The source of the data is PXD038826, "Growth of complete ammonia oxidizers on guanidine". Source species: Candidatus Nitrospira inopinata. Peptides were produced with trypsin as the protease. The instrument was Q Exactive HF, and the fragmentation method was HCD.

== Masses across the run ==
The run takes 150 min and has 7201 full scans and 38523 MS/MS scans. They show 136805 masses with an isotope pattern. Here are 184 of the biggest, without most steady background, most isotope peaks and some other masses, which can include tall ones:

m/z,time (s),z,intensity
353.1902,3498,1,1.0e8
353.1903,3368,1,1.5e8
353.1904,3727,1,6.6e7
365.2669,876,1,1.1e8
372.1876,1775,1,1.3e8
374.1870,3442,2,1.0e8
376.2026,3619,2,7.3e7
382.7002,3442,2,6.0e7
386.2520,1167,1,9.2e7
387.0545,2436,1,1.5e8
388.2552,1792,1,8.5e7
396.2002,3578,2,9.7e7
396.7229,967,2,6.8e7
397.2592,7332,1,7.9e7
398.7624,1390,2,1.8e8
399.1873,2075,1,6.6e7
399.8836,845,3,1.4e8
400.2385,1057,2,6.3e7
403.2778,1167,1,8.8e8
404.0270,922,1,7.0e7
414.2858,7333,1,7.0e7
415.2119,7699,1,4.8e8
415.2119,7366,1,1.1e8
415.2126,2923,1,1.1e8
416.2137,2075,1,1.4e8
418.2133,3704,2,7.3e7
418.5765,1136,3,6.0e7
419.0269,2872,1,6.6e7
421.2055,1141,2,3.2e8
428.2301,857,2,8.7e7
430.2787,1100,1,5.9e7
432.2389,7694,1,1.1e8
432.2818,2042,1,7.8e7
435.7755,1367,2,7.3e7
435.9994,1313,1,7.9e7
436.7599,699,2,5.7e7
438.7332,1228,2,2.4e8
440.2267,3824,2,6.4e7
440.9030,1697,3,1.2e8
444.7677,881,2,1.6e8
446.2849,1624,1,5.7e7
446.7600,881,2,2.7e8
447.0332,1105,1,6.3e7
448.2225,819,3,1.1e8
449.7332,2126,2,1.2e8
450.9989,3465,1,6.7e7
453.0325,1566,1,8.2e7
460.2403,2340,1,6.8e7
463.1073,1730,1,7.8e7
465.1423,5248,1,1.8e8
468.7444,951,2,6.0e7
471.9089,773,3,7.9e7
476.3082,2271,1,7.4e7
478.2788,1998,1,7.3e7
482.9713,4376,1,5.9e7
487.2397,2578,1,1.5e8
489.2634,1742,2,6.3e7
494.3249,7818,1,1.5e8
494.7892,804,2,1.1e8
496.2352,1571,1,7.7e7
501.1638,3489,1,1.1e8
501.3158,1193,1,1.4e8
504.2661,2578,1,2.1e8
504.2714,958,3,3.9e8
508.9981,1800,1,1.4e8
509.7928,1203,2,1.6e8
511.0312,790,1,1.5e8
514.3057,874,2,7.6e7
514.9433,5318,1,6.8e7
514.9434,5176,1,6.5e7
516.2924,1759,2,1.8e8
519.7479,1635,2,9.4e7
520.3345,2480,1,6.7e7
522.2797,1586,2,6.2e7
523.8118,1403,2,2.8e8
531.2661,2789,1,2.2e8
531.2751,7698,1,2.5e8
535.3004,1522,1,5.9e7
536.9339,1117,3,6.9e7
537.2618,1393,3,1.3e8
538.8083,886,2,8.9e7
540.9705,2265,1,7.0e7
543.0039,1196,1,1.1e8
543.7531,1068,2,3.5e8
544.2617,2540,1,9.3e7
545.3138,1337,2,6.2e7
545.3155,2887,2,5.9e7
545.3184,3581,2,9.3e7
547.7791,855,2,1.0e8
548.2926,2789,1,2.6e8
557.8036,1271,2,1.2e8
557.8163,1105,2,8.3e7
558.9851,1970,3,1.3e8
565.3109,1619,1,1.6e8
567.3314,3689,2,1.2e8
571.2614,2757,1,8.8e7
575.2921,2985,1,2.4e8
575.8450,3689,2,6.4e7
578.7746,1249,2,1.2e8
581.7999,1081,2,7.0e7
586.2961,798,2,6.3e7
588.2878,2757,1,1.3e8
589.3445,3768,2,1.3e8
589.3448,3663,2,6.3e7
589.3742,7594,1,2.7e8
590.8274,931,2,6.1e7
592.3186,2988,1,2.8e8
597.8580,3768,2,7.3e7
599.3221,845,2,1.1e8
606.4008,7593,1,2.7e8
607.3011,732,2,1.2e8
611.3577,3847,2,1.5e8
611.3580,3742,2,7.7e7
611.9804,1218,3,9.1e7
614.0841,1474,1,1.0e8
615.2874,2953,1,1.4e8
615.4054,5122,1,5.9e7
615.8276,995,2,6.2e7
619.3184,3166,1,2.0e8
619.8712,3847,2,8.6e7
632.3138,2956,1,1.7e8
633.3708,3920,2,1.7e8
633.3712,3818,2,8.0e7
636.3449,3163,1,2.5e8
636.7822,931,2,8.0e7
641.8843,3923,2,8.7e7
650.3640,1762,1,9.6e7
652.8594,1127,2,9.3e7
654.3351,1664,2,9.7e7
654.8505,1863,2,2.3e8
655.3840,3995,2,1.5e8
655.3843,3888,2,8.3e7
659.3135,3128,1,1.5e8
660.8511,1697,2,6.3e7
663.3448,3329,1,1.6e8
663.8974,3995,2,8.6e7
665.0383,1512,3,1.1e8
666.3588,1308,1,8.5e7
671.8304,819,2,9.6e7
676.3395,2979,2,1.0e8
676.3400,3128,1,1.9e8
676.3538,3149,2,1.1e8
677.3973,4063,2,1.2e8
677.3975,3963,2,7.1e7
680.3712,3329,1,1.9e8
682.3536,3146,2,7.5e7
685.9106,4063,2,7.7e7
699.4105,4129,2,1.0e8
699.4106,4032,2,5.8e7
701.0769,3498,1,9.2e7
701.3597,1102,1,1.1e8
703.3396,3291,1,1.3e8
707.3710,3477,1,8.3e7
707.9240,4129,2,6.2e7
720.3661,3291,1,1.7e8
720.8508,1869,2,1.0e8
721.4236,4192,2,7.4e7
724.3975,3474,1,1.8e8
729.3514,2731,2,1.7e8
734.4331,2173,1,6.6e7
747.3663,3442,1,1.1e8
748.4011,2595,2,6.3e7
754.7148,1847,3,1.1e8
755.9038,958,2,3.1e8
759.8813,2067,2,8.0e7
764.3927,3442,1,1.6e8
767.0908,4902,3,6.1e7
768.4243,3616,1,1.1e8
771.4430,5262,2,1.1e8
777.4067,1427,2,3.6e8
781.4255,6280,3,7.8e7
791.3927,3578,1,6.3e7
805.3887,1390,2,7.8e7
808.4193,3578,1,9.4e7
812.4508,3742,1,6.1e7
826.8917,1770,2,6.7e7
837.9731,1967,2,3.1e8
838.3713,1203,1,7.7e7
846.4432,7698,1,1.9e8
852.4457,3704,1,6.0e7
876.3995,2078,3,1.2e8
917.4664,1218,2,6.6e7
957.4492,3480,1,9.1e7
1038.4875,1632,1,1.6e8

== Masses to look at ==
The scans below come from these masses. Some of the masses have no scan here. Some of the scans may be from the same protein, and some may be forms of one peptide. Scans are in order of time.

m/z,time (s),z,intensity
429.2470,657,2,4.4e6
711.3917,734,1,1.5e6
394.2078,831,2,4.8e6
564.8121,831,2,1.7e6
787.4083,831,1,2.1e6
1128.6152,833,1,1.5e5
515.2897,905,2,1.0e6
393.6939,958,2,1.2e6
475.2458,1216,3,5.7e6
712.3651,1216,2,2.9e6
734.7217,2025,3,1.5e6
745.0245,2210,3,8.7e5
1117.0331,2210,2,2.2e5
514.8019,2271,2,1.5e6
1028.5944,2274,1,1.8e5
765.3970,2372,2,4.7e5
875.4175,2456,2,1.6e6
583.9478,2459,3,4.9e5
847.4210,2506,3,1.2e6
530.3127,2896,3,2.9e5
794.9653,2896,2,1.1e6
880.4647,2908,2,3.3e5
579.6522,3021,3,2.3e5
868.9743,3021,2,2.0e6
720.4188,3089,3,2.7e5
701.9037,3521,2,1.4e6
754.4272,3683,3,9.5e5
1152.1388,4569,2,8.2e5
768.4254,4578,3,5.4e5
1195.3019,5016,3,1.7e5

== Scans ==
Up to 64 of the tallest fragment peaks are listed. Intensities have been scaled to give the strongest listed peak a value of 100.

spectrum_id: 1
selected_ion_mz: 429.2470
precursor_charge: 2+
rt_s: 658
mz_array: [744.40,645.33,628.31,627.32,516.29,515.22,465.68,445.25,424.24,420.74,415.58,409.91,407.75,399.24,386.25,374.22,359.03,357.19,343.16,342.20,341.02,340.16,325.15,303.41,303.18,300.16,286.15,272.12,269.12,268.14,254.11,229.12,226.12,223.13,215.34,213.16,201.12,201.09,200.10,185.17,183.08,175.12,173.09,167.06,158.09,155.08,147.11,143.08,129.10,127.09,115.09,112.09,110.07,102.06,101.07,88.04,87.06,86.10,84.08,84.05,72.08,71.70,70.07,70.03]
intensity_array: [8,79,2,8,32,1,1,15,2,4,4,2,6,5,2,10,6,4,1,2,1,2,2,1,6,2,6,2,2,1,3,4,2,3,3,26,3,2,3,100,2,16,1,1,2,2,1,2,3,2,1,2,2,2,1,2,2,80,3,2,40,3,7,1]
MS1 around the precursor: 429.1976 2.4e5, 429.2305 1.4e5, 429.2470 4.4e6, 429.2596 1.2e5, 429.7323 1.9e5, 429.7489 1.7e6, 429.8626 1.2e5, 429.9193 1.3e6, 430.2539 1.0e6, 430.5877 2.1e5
Ranking:
#1 LVEAAAQR | confident
What each peak is:
y1	175.12
y2	303.18
y3	374.22
y4	445.25
y4++	223.13
y5	516.29
y6	645.33
y7	744.40
b2	213.16
b3	342.20
y1-NH3	158.09
y2-NH3	286.15
y3-NH3	357.19
y6-H2O	627.32
y6-NH3	628.31
a2	185.17
int. AA-CO	115.09
int. AA	143.08
int. EA-CO	173.09
int. EA-H2O	183.08
int. AQ	200.10
int. EA	201.09
int. VE-CO	201.12
int. VE	229.12
int. EAA-H2O	254.11
int. EAA	272.12
int. VEA	300.16
int. EAAA	343.16
imm. V	72.08
imm. E-H2O	84.05
imm. L/I	86.10
imm. Q	101.07
imm. E	102.06
imm. R-NH3	112.09

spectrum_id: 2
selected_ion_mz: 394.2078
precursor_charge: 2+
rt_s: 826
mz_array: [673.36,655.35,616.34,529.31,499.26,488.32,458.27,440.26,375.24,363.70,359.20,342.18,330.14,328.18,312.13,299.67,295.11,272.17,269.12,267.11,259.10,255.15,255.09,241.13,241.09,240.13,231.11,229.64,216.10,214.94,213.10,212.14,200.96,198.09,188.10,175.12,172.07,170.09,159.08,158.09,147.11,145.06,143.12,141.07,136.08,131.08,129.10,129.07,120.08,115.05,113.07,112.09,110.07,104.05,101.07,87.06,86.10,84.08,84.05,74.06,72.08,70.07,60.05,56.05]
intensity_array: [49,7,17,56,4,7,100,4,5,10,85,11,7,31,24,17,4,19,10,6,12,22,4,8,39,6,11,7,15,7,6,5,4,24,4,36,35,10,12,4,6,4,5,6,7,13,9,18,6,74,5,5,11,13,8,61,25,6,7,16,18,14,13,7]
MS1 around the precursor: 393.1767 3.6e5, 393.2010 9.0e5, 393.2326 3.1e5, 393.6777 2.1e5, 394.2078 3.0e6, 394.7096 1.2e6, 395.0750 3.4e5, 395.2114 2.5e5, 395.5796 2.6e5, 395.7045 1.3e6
Ranking:
#1 [+43.0058]-AGSAVSPR | probable
What each peak is:
y1	175.12
y2	272.17
y3	359.20
y4	458.27
y4++	229.64
y5	529.31
y6	616.34
y7	673.36
b1	115.05
b2	172.07
b3	259.10
b4	330.14
y1-NH3	158.09
y2-NH3	255.15
y3-NH3	342.18
y4-H2O	440.26
y6-H2O++	299.67
y7-H2O	655.35
y7-H2O++	328.18
b3-H2O	241.09
b4-H2O	312.13
a1	87.06
a3	231.11
int. SA-CO	131.08
int. SA-H2O	141.07
int. GS	145.06
int. SA	159.08
int. GSA-H2O	198.09
int. GSA	216.10
imm. S	60.05
imm. P	70.07
imm. V	72.08
imm. R-NH3	112.09

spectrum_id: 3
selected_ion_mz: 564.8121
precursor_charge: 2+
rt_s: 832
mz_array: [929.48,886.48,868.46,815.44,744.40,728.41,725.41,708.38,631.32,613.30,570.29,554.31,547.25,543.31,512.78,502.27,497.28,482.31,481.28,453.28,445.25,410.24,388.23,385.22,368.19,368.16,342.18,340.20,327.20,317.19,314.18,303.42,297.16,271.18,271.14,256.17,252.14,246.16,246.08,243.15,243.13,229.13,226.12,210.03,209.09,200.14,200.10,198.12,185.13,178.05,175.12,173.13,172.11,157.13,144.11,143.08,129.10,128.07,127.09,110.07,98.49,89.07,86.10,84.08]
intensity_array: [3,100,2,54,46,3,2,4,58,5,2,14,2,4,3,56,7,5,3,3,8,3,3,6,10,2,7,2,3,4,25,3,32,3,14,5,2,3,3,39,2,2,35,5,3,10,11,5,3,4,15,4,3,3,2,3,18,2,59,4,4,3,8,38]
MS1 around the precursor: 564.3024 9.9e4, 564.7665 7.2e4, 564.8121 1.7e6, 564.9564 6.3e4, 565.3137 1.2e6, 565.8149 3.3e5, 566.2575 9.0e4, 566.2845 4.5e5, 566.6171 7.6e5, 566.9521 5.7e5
Ranking:
#1 AK[+43.0058]AALEGGAAAR | probable
What each peak is:
y1	175.12
y2	246.16
y3	317.19
y4	388.23
y5	445.25
y6	502.27
y7	631.32
y8	744.40
y9	815.44
y10	886.48
b2	243.15
b3	314.18
b4	385.22
y2-NH3	229.13
y7-H2O	613.30
y10-H2O	868.46
b2-NH3	226.12
b3-NH3	297.16
b4-NH3	368.19
b5-NH3	481.28
int. AA	143.08
int. AL-CO	157.13
int. AL	185.13
int. GAA	200.10
int. LE	243.13
int. AAL	256.17
int. GAAA	271.14
imm. L/I	86.10

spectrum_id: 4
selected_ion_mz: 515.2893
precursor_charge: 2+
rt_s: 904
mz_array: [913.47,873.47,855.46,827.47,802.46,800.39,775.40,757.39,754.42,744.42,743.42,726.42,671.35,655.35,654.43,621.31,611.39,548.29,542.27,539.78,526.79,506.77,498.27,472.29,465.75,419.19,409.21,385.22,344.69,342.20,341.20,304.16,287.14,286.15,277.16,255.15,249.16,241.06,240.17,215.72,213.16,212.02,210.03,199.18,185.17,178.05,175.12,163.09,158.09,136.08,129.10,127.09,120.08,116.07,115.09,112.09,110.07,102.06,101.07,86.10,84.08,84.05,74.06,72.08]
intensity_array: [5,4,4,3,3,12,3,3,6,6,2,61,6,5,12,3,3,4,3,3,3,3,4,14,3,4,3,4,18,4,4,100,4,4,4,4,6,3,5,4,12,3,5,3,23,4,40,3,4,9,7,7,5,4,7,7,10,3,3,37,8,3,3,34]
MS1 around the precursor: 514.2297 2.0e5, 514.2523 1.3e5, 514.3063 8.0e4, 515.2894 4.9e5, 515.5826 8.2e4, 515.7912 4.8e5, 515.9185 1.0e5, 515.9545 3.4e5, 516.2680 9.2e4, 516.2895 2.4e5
Ranking:
#1 VLELRDER | confident
What each peak is:
y1	175.12
y2	304.16
y3	419.19
y5++	344.69
y6++	409.21
y7++	465.75
b2	213.16
b3	342.20
b5	611.39
b6	726.42
b7	855.46
y1-NH3	158.09
y2-H2O	286.15
y2-NH3	287.14
y5-NH3	671.35
y6-NH3	800.39
y7-NH3	913.47
a2	185.17
a7	827.47
precursor-NH3++	506.77
int. LRD	385.22
imm. V	72.08
imm. E-H2O	84.05
imm. L/I	86.10
imm. E	102.06
imm. R-NH3	112.09

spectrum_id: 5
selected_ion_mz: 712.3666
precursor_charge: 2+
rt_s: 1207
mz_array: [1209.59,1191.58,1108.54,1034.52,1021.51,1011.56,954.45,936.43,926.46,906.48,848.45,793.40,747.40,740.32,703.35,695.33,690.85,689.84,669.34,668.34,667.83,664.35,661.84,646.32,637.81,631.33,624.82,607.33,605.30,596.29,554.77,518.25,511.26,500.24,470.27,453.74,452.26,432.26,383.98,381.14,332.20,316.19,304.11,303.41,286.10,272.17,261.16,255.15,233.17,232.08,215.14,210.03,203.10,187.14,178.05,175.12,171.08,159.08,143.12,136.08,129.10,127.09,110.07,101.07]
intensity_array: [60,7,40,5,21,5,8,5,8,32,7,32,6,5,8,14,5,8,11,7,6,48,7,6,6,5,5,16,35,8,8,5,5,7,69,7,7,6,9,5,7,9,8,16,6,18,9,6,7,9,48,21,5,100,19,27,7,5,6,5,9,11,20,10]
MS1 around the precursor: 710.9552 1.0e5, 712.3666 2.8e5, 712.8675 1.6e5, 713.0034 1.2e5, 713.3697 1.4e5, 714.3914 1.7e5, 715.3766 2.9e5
Ranking:
#1 TLTSDLEGHPTPR | confident
What each peak is:
y1	175.12
y2	272.17
y4	470.27
y5	607.33
y6	664.35
y7	793.40
y8	906.48
y8++	453.74
y9	1021.51
y9++	511.26
y10	1108.54
y10++	554.77
y11	1209.59
y11++	605.30
y12++	661.84
b2	215.14
b3	316.19
b5	518.25
b6	631.33
b9	954.45
y2-NH3	255.15
y4-H2O	452.26
y11-H2O	1191.58
y11-H2O++	596.29
b5-H2O	500.24
a2	187.14
a9	926.46
precursor-H2O++	703.35
int. TSD-H2O	286.10
int. TSD	304.11
imm. H	110.07

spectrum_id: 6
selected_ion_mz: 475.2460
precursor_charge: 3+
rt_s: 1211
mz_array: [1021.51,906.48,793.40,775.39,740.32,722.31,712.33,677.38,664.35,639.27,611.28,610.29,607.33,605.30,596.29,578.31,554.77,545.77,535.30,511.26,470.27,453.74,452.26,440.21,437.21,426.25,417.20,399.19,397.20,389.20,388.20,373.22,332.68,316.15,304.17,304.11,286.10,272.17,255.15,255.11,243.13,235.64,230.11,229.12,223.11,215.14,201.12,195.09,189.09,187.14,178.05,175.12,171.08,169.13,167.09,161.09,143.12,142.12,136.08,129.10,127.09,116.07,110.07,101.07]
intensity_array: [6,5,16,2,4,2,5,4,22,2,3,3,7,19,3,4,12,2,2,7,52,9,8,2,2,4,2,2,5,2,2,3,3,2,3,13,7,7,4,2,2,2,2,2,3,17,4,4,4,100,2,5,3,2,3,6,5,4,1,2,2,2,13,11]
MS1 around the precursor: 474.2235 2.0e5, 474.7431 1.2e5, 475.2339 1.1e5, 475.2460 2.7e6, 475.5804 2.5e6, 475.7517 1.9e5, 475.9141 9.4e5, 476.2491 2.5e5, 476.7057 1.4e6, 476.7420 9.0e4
Same neutral mass as scan 5, in a different charge state and at about the same time. Recurring here: scan 5's y6, y7, y8, y8++, y9, y9++, y10++ and y11++.
Ranking:
#1 TLTSDLEGHPTPR | confident
What each peak is:
y1	175.12
y2	272.17
y3	373.22
y4	470.27
y4++	235.64
y5	607.33
y5++	304.17
y6	664.35
y6++	332.68
y7	793.40
y7++	397.20
y8	906.48
y8++	453.74
y9	1021.51
y9++	511.26
y10++	554.77
y11++	605.30
b2	215.14
y2-NH3	255.15
y4-H2O	452.26
y7-H2O	775.39
y7-H2O++	388.20
y10-H2O++	545.77
y11-H2O++	596.29
a2	187.14
int. TS-CO	161.09
int. GH-CO	167.09
int. TS-H2O	171.08
int. TS	189.09
int. GH	195.09
int. DL-CO	201.12
int. DL	229.12
int. LE	243.13
int. TSD-H2O	286.10
int. TSD	304.11
int. SDL	316.15
int. LTSD	417.20
int. LEGH	437.21
imm. H	110.07

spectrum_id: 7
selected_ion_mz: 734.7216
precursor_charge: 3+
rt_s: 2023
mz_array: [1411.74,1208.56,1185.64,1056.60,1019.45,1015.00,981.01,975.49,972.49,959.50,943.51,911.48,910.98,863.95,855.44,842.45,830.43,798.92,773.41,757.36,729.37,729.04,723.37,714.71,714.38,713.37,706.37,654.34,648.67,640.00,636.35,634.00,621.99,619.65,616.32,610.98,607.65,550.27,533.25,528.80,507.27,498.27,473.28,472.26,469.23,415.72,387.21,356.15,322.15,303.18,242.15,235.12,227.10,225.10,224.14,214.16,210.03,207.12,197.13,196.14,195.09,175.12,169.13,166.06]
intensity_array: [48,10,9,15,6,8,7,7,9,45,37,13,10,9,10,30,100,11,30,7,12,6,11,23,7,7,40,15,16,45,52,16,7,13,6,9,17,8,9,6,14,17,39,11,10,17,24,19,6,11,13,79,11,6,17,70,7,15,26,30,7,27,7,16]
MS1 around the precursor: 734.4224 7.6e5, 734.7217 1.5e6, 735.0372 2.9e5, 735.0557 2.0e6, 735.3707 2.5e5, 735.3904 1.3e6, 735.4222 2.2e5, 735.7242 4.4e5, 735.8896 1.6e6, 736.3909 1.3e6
Ranking: unidentified

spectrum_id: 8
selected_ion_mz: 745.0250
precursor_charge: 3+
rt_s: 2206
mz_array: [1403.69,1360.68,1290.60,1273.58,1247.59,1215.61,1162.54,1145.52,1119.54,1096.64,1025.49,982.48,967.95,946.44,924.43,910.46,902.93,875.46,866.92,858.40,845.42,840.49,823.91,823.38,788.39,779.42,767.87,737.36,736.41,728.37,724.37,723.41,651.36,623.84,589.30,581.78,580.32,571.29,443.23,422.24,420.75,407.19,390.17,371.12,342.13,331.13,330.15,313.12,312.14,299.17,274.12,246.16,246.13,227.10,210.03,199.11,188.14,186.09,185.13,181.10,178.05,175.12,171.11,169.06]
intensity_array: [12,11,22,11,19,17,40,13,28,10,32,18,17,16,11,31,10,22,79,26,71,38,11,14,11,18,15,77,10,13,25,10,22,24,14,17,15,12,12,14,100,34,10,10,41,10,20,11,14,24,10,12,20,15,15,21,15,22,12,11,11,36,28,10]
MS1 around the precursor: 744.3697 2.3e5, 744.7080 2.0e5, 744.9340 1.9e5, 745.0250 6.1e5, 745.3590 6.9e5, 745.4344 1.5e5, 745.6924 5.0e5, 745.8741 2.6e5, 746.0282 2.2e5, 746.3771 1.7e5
Ranking:
#1 LGQSDPTMLQHDMQAYK[+43.0058]AR | probable
What each peak is:
y1	175.12
y2	246.16
y4	580.32
y5	651.36
y6	779.42
y7	910.46
y8	1025.49
y9	1162.54
y9++	581.78
y10	1290.60
y11	1403.69
y12++	767.87
y14++	866.92
y15++	924.43
y16++	967.95
b2	171.11
b3	299.17
y9-NH3	1145.52
y10-NH3	1273.58
y14-NH3++	858.40
int. PTM-H2O	312.14
int. QSD-H2O	313.12
int. PTM	330.15
int. QSD	331.13
int. PTML	443.23
int. PTMLQ	571.29

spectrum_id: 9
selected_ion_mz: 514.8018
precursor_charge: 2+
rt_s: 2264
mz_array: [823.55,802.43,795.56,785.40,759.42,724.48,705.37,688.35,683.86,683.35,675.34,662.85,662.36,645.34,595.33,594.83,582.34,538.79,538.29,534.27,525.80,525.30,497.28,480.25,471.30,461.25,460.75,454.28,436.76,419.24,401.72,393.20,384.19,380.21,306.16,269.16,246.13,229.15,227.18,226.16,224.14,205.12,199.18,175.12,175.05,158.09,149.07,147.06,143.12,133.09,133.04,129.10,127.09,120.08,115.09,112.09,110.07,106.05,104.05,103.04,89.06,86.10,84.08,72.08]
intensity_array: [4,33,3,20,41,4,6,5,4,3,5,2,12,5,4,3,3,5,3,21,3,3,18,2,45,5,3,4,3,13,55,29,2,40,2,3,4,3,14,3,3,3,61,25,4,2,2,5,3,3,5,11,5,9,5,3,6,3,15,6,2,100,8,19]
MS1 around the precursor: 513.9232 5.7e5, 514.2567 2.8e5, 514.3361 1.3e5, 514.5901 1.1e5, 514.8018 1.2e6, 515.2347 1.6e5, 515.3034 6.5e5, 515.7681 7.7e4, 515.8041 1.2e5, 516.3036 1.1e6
Ranking:
#1 ILPK[+43.0058]DLMR | probable
What each peak is:
y1	175.12
y2	306.16
y3	419.24
y4	534.27
y5	705.37
y6	802.43
y6++	401.72
b2	227.18
y1-NH3	158.09
y5-NH3	688.35
y6-NH3	785.40
y6-NH3++	393.20
a2	199.18
int. PK[+43.0058]	269.16
int. PK[+43.0058]D	384.19
imm. L/I	86.10
imm. M	104.05
imm. R-NH3	112.09

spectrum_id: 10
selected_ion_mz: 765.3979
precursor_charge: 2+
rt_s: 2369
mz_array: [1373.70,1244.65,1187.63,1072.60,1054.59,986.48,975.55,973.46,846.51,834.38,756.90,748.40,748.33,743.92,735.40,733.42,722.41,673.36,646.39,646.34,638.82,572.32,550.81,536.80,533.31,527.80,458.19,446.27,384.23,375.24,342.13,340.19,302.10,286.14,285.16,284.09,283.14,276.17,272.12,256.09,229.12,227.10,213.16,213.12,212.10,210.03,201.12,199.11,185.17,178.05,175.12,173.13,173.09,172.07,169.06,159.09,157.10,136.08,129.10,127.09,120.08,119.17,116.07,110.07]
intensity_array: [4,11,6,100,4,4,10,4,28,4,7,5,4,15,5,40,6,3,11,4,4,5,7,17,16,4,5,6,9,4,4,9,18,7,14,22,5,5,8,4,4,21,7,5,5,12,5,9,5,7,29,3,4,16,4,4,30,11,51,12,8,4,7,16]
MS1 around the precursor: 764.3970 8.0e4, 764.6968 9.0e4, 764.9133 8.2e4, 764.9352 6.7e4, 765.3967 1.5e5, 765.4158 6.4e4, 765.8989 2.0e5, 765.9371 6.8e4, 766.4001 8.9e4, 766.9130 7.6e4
Ranking:
#1 GVEGDPELSLSAVTR | confident
What each peak is:
y1	175.12
y2	276.17
y3	375.24
y4	446.27
y5	533.31
y6	646.39
y7	733.42
y8	846.51
y9	975.55
y10	1072.60
y10++	536.80
y11	1187.63
y12	1244.65
y13	1373.70
b2	157.10
b3	286.14
b5	458.19
y10-H2O	1054.59
y10-H2O++	527.80
a2	129.10
int. LS-CO	173.13
int. PE-CO	199.11
int. LS	201.12
int. PE	227.10
int. VE	229.12
int. EGD-H2O	284.09
int. EGD	302.10
int. PEL	340.19
int. DPE	342.13

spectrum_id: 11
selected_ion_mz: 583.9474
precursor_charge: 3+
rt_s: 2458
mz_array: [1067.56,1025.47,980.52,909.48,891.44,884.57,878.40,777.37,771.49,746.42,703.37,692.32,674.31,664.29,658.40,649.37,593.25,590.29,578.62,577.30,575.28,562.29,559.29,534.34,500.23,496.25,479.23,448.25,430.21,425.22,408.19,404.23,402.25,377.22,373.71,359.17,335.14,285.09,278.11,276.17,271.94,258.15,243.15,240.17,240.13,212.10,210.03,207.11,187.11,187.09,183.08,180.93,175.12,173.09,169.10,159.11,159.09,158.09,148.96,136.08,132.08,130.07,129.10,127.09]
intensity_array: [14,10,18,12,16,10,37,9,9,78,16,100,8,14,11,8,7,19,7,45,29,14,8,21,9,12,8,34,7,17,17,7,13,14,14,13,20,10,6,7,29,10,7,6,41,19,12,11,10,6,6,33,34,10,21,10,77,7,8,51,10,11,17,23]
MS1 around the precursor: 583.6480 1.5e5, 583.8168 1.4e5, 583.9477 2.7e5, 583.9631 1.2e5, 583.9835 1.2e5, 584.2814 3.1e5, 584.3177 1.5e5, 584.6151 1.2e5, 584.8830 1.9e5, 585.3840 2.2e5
Ranking:
#1 EAAK[+43.0058]APNFWDEATTR | probable
What each peak is:
y1	175.12
y2	276.17
y3	377.22
y4	448.25
y5	577.30
y6	692.32
y7	878.40
y8	1025.47
y1-NH3	158.09
y5-H2O	559.29
y6-H2O	674.31
b2-H2O	183.08
b4-H2O	425.22
b5-H2O	496.25
a2	173.09
int. PNF	359.17
int. APNF	430.21
imm. W	159.09

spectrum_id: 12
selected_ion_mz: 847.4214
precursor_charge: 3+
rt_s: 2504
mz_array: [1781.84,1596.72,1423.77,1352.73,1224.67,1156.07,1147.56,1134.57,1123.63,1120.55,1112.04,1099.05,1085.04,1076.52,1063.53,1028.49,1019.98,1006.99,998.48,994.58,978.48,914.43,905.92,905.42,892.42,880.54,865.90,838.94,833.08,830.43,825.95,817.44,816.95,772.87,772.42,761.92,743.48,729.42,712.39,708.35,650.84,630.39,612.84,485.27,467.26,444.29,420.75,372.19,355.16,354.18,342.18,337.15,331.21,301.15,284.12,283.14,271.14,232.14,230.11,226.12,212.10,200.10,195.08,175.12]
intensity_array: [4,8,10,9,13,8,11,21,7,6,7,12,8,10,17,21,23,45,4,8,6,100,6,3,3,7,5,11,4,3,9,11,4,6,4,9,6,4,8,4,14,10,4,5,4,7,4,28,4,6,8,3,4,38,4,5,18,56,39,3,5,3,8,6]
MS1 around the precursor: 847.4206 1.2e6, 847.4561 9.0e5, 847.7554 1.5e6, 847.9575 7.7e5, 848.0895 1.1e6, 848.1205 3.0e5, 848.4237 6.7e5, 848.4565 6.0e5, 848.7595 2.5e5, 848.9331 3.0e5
Ranking:
#1 TQAAIGK[+43.0058]PGEEDLYRFTATTDGR | likely
What each peak is:
y1	175.12
y2	232.14
y11++	650.84
y12++	708.35
y13++	772.87
y15++	865.90
y16++	914.43
y18++	1028.49
y19++	1085.04
y20++	1120.55
y21++	1156.07
b2	230.11
b3	301.15
b4	372.19
b5	485.27
y16-H2O++	905.42
y16-NH3++	905.92
y18-NH3++	1019.98
y19-NH3++	1076.52
y20-NH3++	1112.04
y21-NH3++	1147.56
b2-H2O	212.10
b3-H2O	283.14
b3-NH3	284.12
b4-H2O	354.18
b4-NH3	355.16
b5-H2O	467.26
int. QA	200.10
int. QAA	271.14

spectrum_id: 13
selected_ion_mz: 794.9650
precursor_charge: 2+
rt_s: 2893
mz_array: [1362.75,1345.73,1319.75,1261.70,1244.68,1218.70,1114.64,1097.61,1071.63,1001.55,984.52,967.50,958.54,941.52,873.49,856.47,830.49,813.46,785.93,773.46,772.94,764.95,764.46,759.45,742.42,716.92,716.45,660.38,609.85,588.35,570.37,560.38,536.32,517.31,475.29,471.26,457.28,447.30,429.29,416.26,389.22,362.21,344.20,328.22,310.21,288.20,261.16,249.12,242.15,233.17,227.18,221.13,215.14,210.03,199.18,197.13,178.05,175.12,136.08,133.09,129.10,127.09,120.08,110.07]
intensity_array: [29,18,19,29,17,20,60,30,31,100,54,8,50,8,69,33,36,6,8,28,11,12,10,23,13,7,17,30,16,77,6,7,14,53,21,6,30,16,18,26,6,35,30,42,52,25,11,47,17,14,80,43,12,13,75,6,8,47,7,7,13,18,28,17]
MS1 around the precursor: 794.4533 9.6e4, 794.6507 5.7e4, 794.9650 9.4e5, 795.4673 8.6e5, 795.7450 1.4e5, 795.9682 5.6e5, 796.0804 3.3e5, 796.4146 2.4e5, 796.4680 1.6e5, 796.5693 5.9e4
Ranking: no confident match

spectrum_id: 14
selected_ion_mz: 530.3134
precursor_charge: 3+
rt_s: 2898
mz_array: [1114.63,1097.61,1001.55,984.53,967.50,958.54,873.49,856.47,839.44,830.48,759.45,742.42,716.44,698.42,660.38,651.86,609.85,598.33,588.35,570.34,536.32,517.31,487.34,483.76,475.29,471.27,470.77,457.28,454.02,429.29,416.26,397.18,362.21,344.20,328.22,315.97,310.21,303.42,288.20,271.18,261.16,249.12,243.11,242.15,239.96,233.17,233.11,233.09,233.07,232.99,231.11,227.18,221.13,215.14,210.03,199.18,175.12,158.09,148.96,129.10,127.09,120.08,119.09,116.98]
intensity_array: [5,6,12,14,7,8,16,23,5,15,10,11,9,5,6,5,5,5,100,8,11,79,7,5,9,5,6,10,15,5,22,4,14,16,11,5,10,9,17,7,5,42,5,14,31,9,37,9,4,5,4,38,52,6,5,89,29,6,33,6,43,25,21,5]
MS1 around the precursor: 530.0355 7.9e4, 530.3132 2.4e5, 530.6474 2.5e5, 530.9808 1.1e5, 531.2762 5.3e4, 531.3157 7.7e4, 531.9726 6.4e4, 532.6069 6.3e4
Ranking:
#1 LLTFLQNK[+43.0058]ATQLR | probable
What each peak is:
y1	175.12
y2	288.20
y3	416.26
y4	517.31
y5	588.35
y6	759.45
y7	873.49
y8	1001.55
y9	1114.63
b2	227.18
b3	328.22
b4	475.29
b6	716.44
b7	830.48
y1-NH3	158.09
y2-NH3	271.18
y5-H2O	570.34
y6-NH3	742.42
y7-NH3	856.47
y8-NH3	984.53
y9-NH3	1097.61
b3-H2O	310.21
b4-H2O	457.28
b6-H2O	698.42
a2	199.18
int. LT	215.14
int. TF-CO	221.13
int. TF-H2O	231.11
int. FL-CO	233.17
int. LQ	242.15
int. QN	243.11
int. TF	249.12
int. FL	261.16
int. LTF-H2O	344.20
int. LTF	362.21
imm. F	120.08

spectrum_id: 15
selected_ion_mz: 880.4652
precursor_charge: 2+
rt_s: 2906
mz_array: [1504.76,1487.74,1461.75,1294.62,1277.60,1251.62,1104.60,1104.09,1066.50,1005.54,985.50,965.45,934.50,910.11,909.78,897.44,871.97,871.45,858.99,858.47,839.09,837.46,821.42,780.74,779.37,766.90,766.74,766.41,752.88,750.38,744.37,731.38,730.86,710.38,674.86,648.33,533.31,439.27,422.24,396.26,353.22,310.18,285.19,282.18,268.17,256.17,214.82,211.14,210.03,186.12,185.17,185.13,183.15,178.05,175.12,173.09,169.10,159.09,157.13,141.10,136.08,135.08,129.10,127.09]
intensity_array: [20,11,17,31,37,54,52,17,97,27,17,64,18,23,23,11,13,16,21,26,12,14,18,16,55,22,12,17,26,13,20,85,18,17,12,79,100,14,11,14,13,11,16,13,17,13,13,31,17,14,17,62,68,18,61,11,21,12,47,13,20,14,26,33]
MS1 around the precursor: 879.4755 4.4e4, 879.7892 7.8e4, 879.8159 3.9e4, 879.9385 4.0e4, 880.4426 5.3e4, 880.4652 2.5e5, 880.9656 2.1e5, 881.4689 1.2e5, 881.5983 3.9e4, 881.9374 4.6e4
Ranking:
#1 AIAPIGK[+27.9949]TWM[+15.9949]NGSTLR | unlikely
#2 AIAPIGKT[+27.9949]WM[+15.9949]NGSTLR | unlikely
The fragments leave the site open.
What each peak is under the best match:
y1	175.12
y5	533.31
y11	1294.62
y13	1504.76
y13++	752.88
b2	185.13
b3	256.17
b4	353.22
y11-NH3	1277.60
y13-NH3	1487.74
y13-NH3++	744.37
a2	157.13
int. PIG	268.17
int. IAP	282.18
imm. W	159.09

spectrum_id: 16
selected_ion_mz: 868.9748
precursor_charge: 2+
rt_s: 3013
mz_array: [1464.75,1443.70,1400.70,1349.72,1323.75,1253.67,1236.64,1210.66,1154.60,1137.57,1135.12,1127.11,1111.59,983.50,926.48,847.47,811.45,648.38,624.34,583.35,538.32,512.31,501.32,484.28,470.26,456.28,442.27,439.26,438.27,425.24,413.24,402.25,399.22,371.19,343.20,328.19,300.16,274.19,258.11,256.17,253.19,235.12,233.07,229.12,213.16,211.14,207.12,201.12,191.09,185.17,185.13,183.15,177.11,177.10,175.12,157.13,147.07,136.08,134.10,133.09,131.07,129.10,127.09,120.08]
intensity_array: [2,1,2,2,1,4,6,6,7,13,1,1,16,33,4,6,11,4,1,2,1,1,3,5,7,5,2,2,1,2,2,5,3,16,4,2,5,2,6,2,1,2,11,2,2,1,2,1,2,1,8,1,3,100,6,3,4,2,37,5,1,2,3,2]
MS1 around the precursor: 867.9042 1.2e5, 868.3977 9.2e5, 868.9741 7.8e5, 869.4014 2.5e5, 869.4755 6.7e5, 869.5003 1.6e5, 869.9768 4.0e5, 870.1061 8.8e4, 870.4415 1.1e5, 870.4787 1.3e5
Ranking:
#1 IAADLVK[+43.0058]GDYFVQVR | probable
What each peak is:
y1	175.12
y2	274.19
y3	402.25
y4	501.32
y5	648.38
y6	811.45
y8	983.50
y9	1154.60
y10	1253.67
b2	185.13
b3	256.17
b4	371.19
b5	484.28
b6	583.35
y9-NH3	1137.57
y11-NH3	1349.72
y12-NH3	1464.75
a2	157.13
a4	343.20
a5	456.28
int. AAD	258.11
int. ADL	300.16
int. DLV	328.19
int. ADLV	399.22
imm. F	120.08
imm. Y	136.08

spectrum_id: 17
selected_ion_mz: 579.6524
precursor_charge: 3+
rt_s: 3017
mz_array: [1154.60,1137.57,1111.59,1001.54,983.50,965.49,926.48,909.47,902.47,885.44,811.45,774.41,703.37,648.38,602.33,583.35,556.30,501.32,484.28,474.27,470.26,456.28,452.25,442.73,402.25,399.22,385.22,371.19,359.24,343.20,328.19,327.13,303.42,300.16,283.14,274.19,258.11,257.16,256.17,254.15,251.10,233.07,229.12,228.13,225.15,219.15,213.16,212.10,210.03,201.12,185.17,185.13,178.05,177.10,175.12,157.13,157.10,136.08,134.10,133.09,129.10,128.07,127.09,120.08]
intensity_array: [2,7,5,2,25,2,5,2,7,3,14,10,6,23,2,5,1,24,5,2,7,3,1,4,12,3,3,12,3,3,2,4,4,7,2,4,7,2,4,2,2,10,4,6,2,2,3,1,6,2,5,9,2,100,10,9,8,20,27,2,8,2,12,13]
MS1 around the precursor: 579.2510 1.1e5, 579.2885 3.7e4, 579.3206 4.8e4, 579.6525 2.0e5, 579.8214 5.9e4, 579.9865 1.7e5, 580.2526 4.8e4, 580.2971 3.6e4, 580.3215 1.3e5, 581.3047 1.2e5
Ranking: no reliable match

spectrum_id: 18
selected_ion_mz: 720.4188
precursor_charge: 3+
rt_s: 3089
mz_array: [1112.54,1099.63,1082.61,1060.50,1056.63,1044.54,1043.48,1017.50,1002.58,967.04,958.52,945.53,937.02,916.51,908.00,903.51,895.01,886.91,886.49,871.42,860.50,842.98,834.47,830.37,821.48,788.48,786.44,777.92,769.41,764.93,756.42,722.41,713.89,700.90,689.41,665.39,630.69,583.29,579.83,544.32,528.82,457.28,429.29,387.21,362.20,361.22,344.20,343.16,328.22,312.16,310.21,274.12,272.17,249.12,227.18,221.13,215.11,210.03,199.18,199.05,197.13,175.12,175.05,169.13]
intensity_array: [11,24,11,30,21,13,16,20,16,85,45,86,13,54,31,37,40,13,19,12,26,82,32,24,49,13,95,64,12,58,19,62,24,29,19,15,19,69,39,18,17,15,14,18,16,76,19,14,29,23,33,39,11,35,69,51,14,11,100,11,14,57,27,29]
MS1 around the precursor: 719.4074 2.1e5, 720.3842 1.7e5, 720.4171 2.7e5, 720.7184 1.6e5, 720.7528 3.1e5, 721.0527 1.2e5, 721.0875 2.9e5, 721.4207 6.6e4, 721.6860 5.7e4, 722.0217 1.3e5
Relative to scan 14, this peptide measures about 570.32 Da heavier. Shared peaks include that scan's b2, b3 and y1.
Ranking:
#1 LLTFLQNK[+43.0058]ATQLRIDSVR | probable
What each peak is:
y1	175.12
y3	361.22
y9++	544.32
y10++	579.83
y11++	665.39
y12++	722.41
y13++	786.44
y14++	842.98
y15++	916.51
y16++	967.04
b2	227.18
b3	328.22
y3-NH3	344.20
y12-NH3++	713.89
y13-NH3++	777.92
y14-NH3++	834.47
y15-NH3++	908.00
y16-NH3++	958.52
b3-H2O	310.21
b4-H2O	457.28
a2	199.18
int. TF-CO	221.13
int. TF	249.12

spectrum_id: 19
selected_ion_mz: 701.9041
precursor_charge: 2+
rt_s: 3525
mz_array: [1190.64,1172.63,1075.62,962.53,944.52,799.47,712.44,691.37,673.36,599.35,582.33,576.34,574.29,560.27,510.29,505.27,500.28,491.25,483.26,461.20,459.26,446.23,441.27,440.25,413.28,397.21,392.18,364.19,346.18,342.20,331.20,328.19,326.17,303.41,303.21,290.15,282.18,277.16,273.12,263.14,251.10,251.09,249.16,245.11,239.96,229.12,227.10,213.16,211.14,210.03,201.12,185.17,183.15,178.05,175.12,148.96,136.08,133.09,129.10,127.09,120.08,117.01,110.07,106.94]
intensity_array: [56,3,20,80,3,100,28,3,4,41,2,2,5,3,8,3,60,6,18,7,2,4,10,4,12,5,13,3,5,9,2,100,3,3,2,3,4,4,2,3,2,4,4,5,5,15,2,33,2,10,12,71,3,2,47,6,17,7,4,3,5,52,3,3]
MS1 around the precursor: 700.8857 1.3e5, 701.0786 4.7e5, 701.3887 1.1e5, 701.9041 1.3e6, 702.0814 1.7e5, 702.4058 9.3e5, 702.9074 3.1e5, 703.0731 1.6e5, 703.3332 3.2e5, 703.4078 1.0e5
Ranking:
#1 VIDLYSIVPIDR | confident
What each peak is:
y1	175.12
y2	290.15
y4	500.28
y5	599.35
y6	712.44
y7	799.47
y8	962.53
y9	1075.62
y10	1190.64
b2	213.16
b3	328.19
b4	441.27
b6	691.37
y2-NH3	273.12
y4-NH3	483.26
y5-NH3	582.33
y8-H2O	944.52
y10-H2O	1172.63
b6-H2O	673.36
a2	185.17
a4	413.28
int. PI-CO	183.15
int. SI	201.12
int. PI	211.14
int. ID	229.12
int. LY-CO	249.16
int. YS	251.10
int. LY	277.16
int. PID	326.17
int. IDL	342.20
int. LYS-H2O	346.18
int. LYS	364.19
int. DLY	392.18
int. IDLY	505.27
imm. Y	136.08

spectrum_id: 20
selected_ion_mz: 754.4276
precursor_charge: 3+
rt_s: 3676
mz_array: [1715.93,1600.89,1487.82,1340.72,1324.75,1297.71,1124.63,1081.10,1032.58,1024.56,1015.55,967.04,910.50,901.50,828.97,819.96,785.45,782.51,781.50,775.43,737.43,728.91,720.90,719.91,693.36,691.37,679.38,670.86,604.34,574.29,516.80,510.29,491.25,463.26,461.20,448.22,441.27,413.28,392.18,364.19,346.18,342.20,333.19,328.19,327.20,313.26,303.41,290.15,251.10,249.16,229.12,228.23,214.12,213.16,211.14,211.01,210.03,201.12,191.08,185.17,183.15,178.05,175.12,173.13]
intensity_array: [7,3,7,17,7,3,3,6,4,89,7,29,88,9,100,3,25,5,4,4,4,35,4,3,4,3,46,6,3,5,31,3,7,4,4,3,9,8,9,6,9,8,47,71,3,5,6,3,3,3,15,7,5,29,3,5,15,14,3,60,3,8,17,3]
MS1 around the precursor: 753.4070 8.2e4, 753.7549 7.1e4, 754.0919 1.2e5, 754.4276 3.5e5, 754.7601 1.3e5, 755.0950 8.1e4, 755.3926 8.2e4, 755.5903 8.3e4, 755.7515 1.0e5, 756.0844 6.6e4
Ranking:
#1 VIDLYSIVPIDRTTLLDSAR selected as M+1 | confident
What each peak is:
y1	175.12
y3	333.19
y4	448.22
y7	775.43
y9	1032.58
y9++	516.80
y12++	679.38
y13++	728.91
y14++	785.45
y15++	828.97
y16++	910.50
y17++	967.04
y18++	1024.56
y19++	1081.10
b2	213.16
b3	328.19
b4	441.27
b5	604.34
b6	691.37
y9-NH3	1015.55
y12-NH3	1340.72
y12-NH3++	670.86
y13-H2O++	719.91
y15-H2O++	819.96
y16-H2O++	901.50
a2	185.17
a4	413.28
int. SI-CO	173.13
int. PI-CO	183.15
int. SI	201.12
int. PI	211.14
int. ID	229.12
int. YS	251.10
int. IDL	342.20
int. LYS-H2O	346.18
int. LYS	364.19
int. DLY	392.18
int. YSIV	463.26

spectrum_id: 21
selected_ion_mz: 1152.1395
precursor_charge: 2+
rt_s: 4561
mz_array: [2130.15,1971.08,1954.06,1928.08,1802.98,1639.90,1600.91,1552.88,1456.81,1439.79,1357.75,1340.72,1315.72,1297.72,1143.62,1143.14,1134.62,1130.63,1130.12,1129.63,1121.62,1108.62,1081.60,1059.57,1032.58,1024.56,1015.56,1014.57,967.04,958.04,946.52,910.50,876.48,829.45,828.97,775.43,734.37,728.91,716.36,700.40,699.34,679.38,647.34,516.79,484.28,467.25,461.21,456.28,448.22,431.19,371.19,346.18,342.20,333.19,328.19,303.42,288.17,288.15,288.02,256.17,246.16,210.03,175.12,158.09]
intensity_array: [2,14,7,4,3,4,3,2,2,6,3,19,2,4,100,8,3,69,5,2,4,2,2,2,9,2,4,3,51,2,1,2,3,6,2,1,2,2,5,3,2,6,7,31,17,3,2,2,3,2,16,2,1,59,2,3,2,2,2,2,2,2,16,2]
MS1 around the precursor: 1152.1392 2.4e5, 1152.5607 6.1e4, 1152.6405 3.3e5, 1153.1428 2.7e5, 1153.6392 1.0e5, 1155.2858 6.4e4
Ranking:
#1 [+43.0058]-VIDLYSIVPIDRTTLLDSAR | probable
What each peak is:
y1	175.12
y2	246.16
y3	333.19
y4	448.22
y7	775.43
y8	876.48
y9	1032.58
y12	1357.75
y12++	679.38
y13	1456.81
y13++	728.91
y15++	828.97
y16++	910.50
y17++	967.04
y18++	1024.56
b2	256.17
b3	371.19
b4	484.28
b5	647.34
b6	734.37
b8	946.52
b17	1971.08
y1-NH3	158.09
y4-NH3	431.19
y9-H2O	1014.57
y9-NH3	1015.56
y12-NH3	1340.72
y13-NH3	1439.79
y14-NH3	1552.88
y15-NH3	1639.90
y16-NH3	1802.98
y17-H2O++	958.04
b6-H2O	716.36
b7-H2O	829.45
b17-NH3	1954.06
a4	456.28
precursor-H2O++	1143.14
precursor-NH3++	1143.62
int. IDL	342.20

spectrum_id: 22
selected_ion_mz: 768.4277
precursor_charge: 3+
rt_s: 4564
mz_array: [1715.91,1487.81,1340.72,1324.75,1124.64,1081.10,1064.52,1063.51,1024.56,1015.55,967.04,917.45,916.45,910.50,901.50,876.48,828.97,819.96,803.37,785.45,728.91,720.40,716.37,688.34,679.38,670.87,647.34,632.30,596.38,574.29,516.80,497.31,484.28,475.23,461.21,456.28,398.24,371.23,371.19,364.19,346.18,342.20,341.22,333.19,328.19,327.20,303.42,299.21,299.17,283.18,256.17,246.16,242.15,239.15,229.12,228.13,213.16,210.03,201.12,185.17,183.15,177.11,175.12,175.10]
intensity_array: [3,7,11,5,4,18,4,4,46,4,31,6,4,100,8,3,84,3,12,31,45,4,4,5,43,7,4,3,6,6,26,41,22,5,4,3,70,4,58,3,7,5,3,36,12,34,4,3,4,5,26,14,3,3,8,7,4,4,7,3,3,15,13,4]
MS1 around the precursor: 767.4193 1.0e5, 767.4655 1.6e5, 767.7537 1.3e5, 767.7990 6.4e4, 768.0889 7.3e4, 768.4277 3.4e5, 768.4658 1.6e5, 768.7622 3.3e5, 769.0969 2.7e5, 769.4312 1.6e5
Same neutral mass as scan 21, in a different charge state and at about the same time. The peaks in common include scan 21's y3, y8, y12++, y13++, y15++, y16++, y17++ and y18++.
Ranking:
#1 [+43.0058]-VIDLYSIVPIDRTTLLDSAR | probable
What each peak is:
y1	175.12
y2	246.16
y3	333.19
y8	876.48
y9++	516.80
y12++	679.38
y13++	728.91
y14++	785.45
y15++	828.97
y16++	910.50
y17++	967.04
y18++	1024.56
y19++	1081.10
b2	256.17
b3	371.19
b4	484.28
b5	647.34
y9-NH3	1015.55
y12-NH3	1340.72
y12-NH3++	670.87
y13-NH3++	720.40
y15-H2O++	819.96
y16-H2O++	901.50
b6-H2O	716.37
a4	456.28
int. IV-CO	185.17
int. SI	201.12
int. IV	213.16
int. ID	229.12
int. IDL	342.20
int. LYS-H2O	346.18
int. LYS	364.19

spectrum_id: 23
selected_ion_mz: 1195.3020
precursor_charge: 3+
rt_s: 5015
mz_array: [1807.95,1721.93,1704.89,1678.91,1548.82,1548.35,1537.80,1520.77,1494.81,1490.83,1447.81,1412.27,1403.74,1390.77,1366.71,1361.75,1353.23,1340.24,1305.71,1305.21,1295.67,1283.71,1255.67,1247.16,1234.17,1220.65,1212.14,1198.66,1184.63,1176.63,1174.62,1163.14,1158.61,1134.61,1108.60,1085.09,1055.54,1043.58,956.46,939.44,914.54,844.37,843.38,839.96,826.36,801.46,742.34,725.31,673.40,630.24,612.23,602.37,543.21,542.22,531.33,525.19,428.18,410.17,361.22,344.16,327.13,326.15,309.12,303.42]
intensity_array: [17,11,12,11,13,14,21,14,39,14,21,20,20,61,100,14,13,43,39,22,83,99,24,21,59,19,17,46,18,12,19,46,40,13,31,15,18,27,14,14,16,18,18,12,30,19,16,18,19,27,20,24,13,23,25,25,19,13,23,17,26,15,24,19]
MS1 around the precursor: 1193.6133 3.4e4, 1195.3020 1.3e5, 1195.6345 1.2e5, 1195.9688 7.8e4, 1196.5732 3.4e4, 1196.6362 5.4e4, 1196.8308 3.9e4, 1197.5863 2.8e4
Ranking: unassigned

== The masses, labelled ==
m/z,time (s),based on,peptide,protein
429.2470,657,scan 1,LVEAAAQR,tktA
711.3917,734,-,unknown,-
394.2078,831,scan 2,[+43.0058]-AGSAVSPR,tktA
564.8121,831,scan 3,AK[+43.0058]AALEGGAAAR,trpD
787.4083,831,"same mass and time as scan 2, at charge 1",[+43.0058]-AGSAVSPR,tktA
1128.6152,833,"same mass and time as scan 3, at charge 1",AK[+43.0058]AALEGGAAAR,trpD
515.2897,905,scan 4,VLELRDER,trpD
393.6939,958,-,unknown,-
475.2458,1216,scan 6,TLTSDLEGHPTPR,tktA
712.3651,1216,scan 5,TLTSDLEGHPTPR,tktA
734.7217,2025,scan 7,unknown,-
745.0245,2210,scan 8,LGQSDPTMLQHDMQAYK[+43.0058]AR,tktA
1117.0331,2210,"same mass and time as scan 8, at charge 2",LGQSDPTMLQHDMQAYK[+43.0058]AR,tktA
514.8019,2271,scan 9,ILPK[+43.0058]DLMR,Peptidase domain-containing protein (A0A0S4KS49)
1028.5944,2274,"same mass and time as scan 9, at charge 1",ILPK[+43.0058]DLMR,Peptidase domain-containing protein (A0A0S4KS49)
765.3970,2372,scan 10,GVEGDPELSLSAVTR,trpD
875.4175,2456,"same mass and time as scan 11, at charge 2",EAAK[+43.0058]APNFWDEATTR,Peptidase domain-containing protein (A0A0S4KS49)
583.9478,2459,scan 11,EAAK[+43.0058]APNFWDEATTR,Peptidase domain-containing protein (A0A0S4KS49)
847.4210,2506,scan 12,TQAAIGK[+43.0058]PGEEDLYRFTATTDGR (uncertain),"Peptidase domain-containing protein (A0A0S4KS49), if the peptide is right"
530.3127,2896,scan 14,LLTFLQNK[+43.0058]ATQLR,tktA
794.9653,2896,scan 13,unknown,-
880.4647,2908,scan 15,AIAPIGK[+27.9949]TWM[+15.9949]NGSTLR (only a guess),"Peptidase domain-containing protein (A0A0S4KS49), if the peptide is right"
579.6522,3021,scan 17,unknown,-
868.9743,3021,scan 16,IAADLVK[+43.0058]GDYFVQVR,Peptidase domain-containing protein (A0A0S4KS49)
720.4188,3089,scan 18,LLTFLQNK[+43.0058]ATQLRIDSVR,tktA
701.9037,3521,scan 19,VIDLYSIVPIDR,tktA
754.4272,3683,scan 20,VIDLYSIVPIDRTTLLDSAR selected as M+1,tktA
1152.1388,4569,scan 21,[+43.0058]-VIDLYSIVPIDRTTLLDSAR,tktA
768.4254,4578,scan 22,[+43.0058]-VIDLYSIVPIDRTTLLDSAR,tktA
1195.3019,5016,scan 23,unknown,-

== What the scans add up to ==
- Scans 1, 2, 5, 6, 8, 14, 18, 19, 20, 21 and 22: 8 peptides of Transketolase (tktA, A0A0S4KS21, Candidatus Nitrospira). These scans cover residues 2-27, 101-113, 186-204, 458-465 and 532-551 of its 621 residues.
- Scans 3, 4 and 10: 3 peptides of Anthranilate phosphoribosyltransferase (trpD, A0A0S4KSU2, Candidatus Nitrospira). These scans cover residues 225-247 and 323-334 of its 346 residues.
- Scans 9, 11 and 16: 3 peptides of Peptidase domain-containing protein (NITINOP_0230, A0A0S4KS49, Candidatus Nitrospira). These scans cover residues 12-19, 156-170 and 310-324 of its 342 residues. Scans 12 and 15 may belong here too.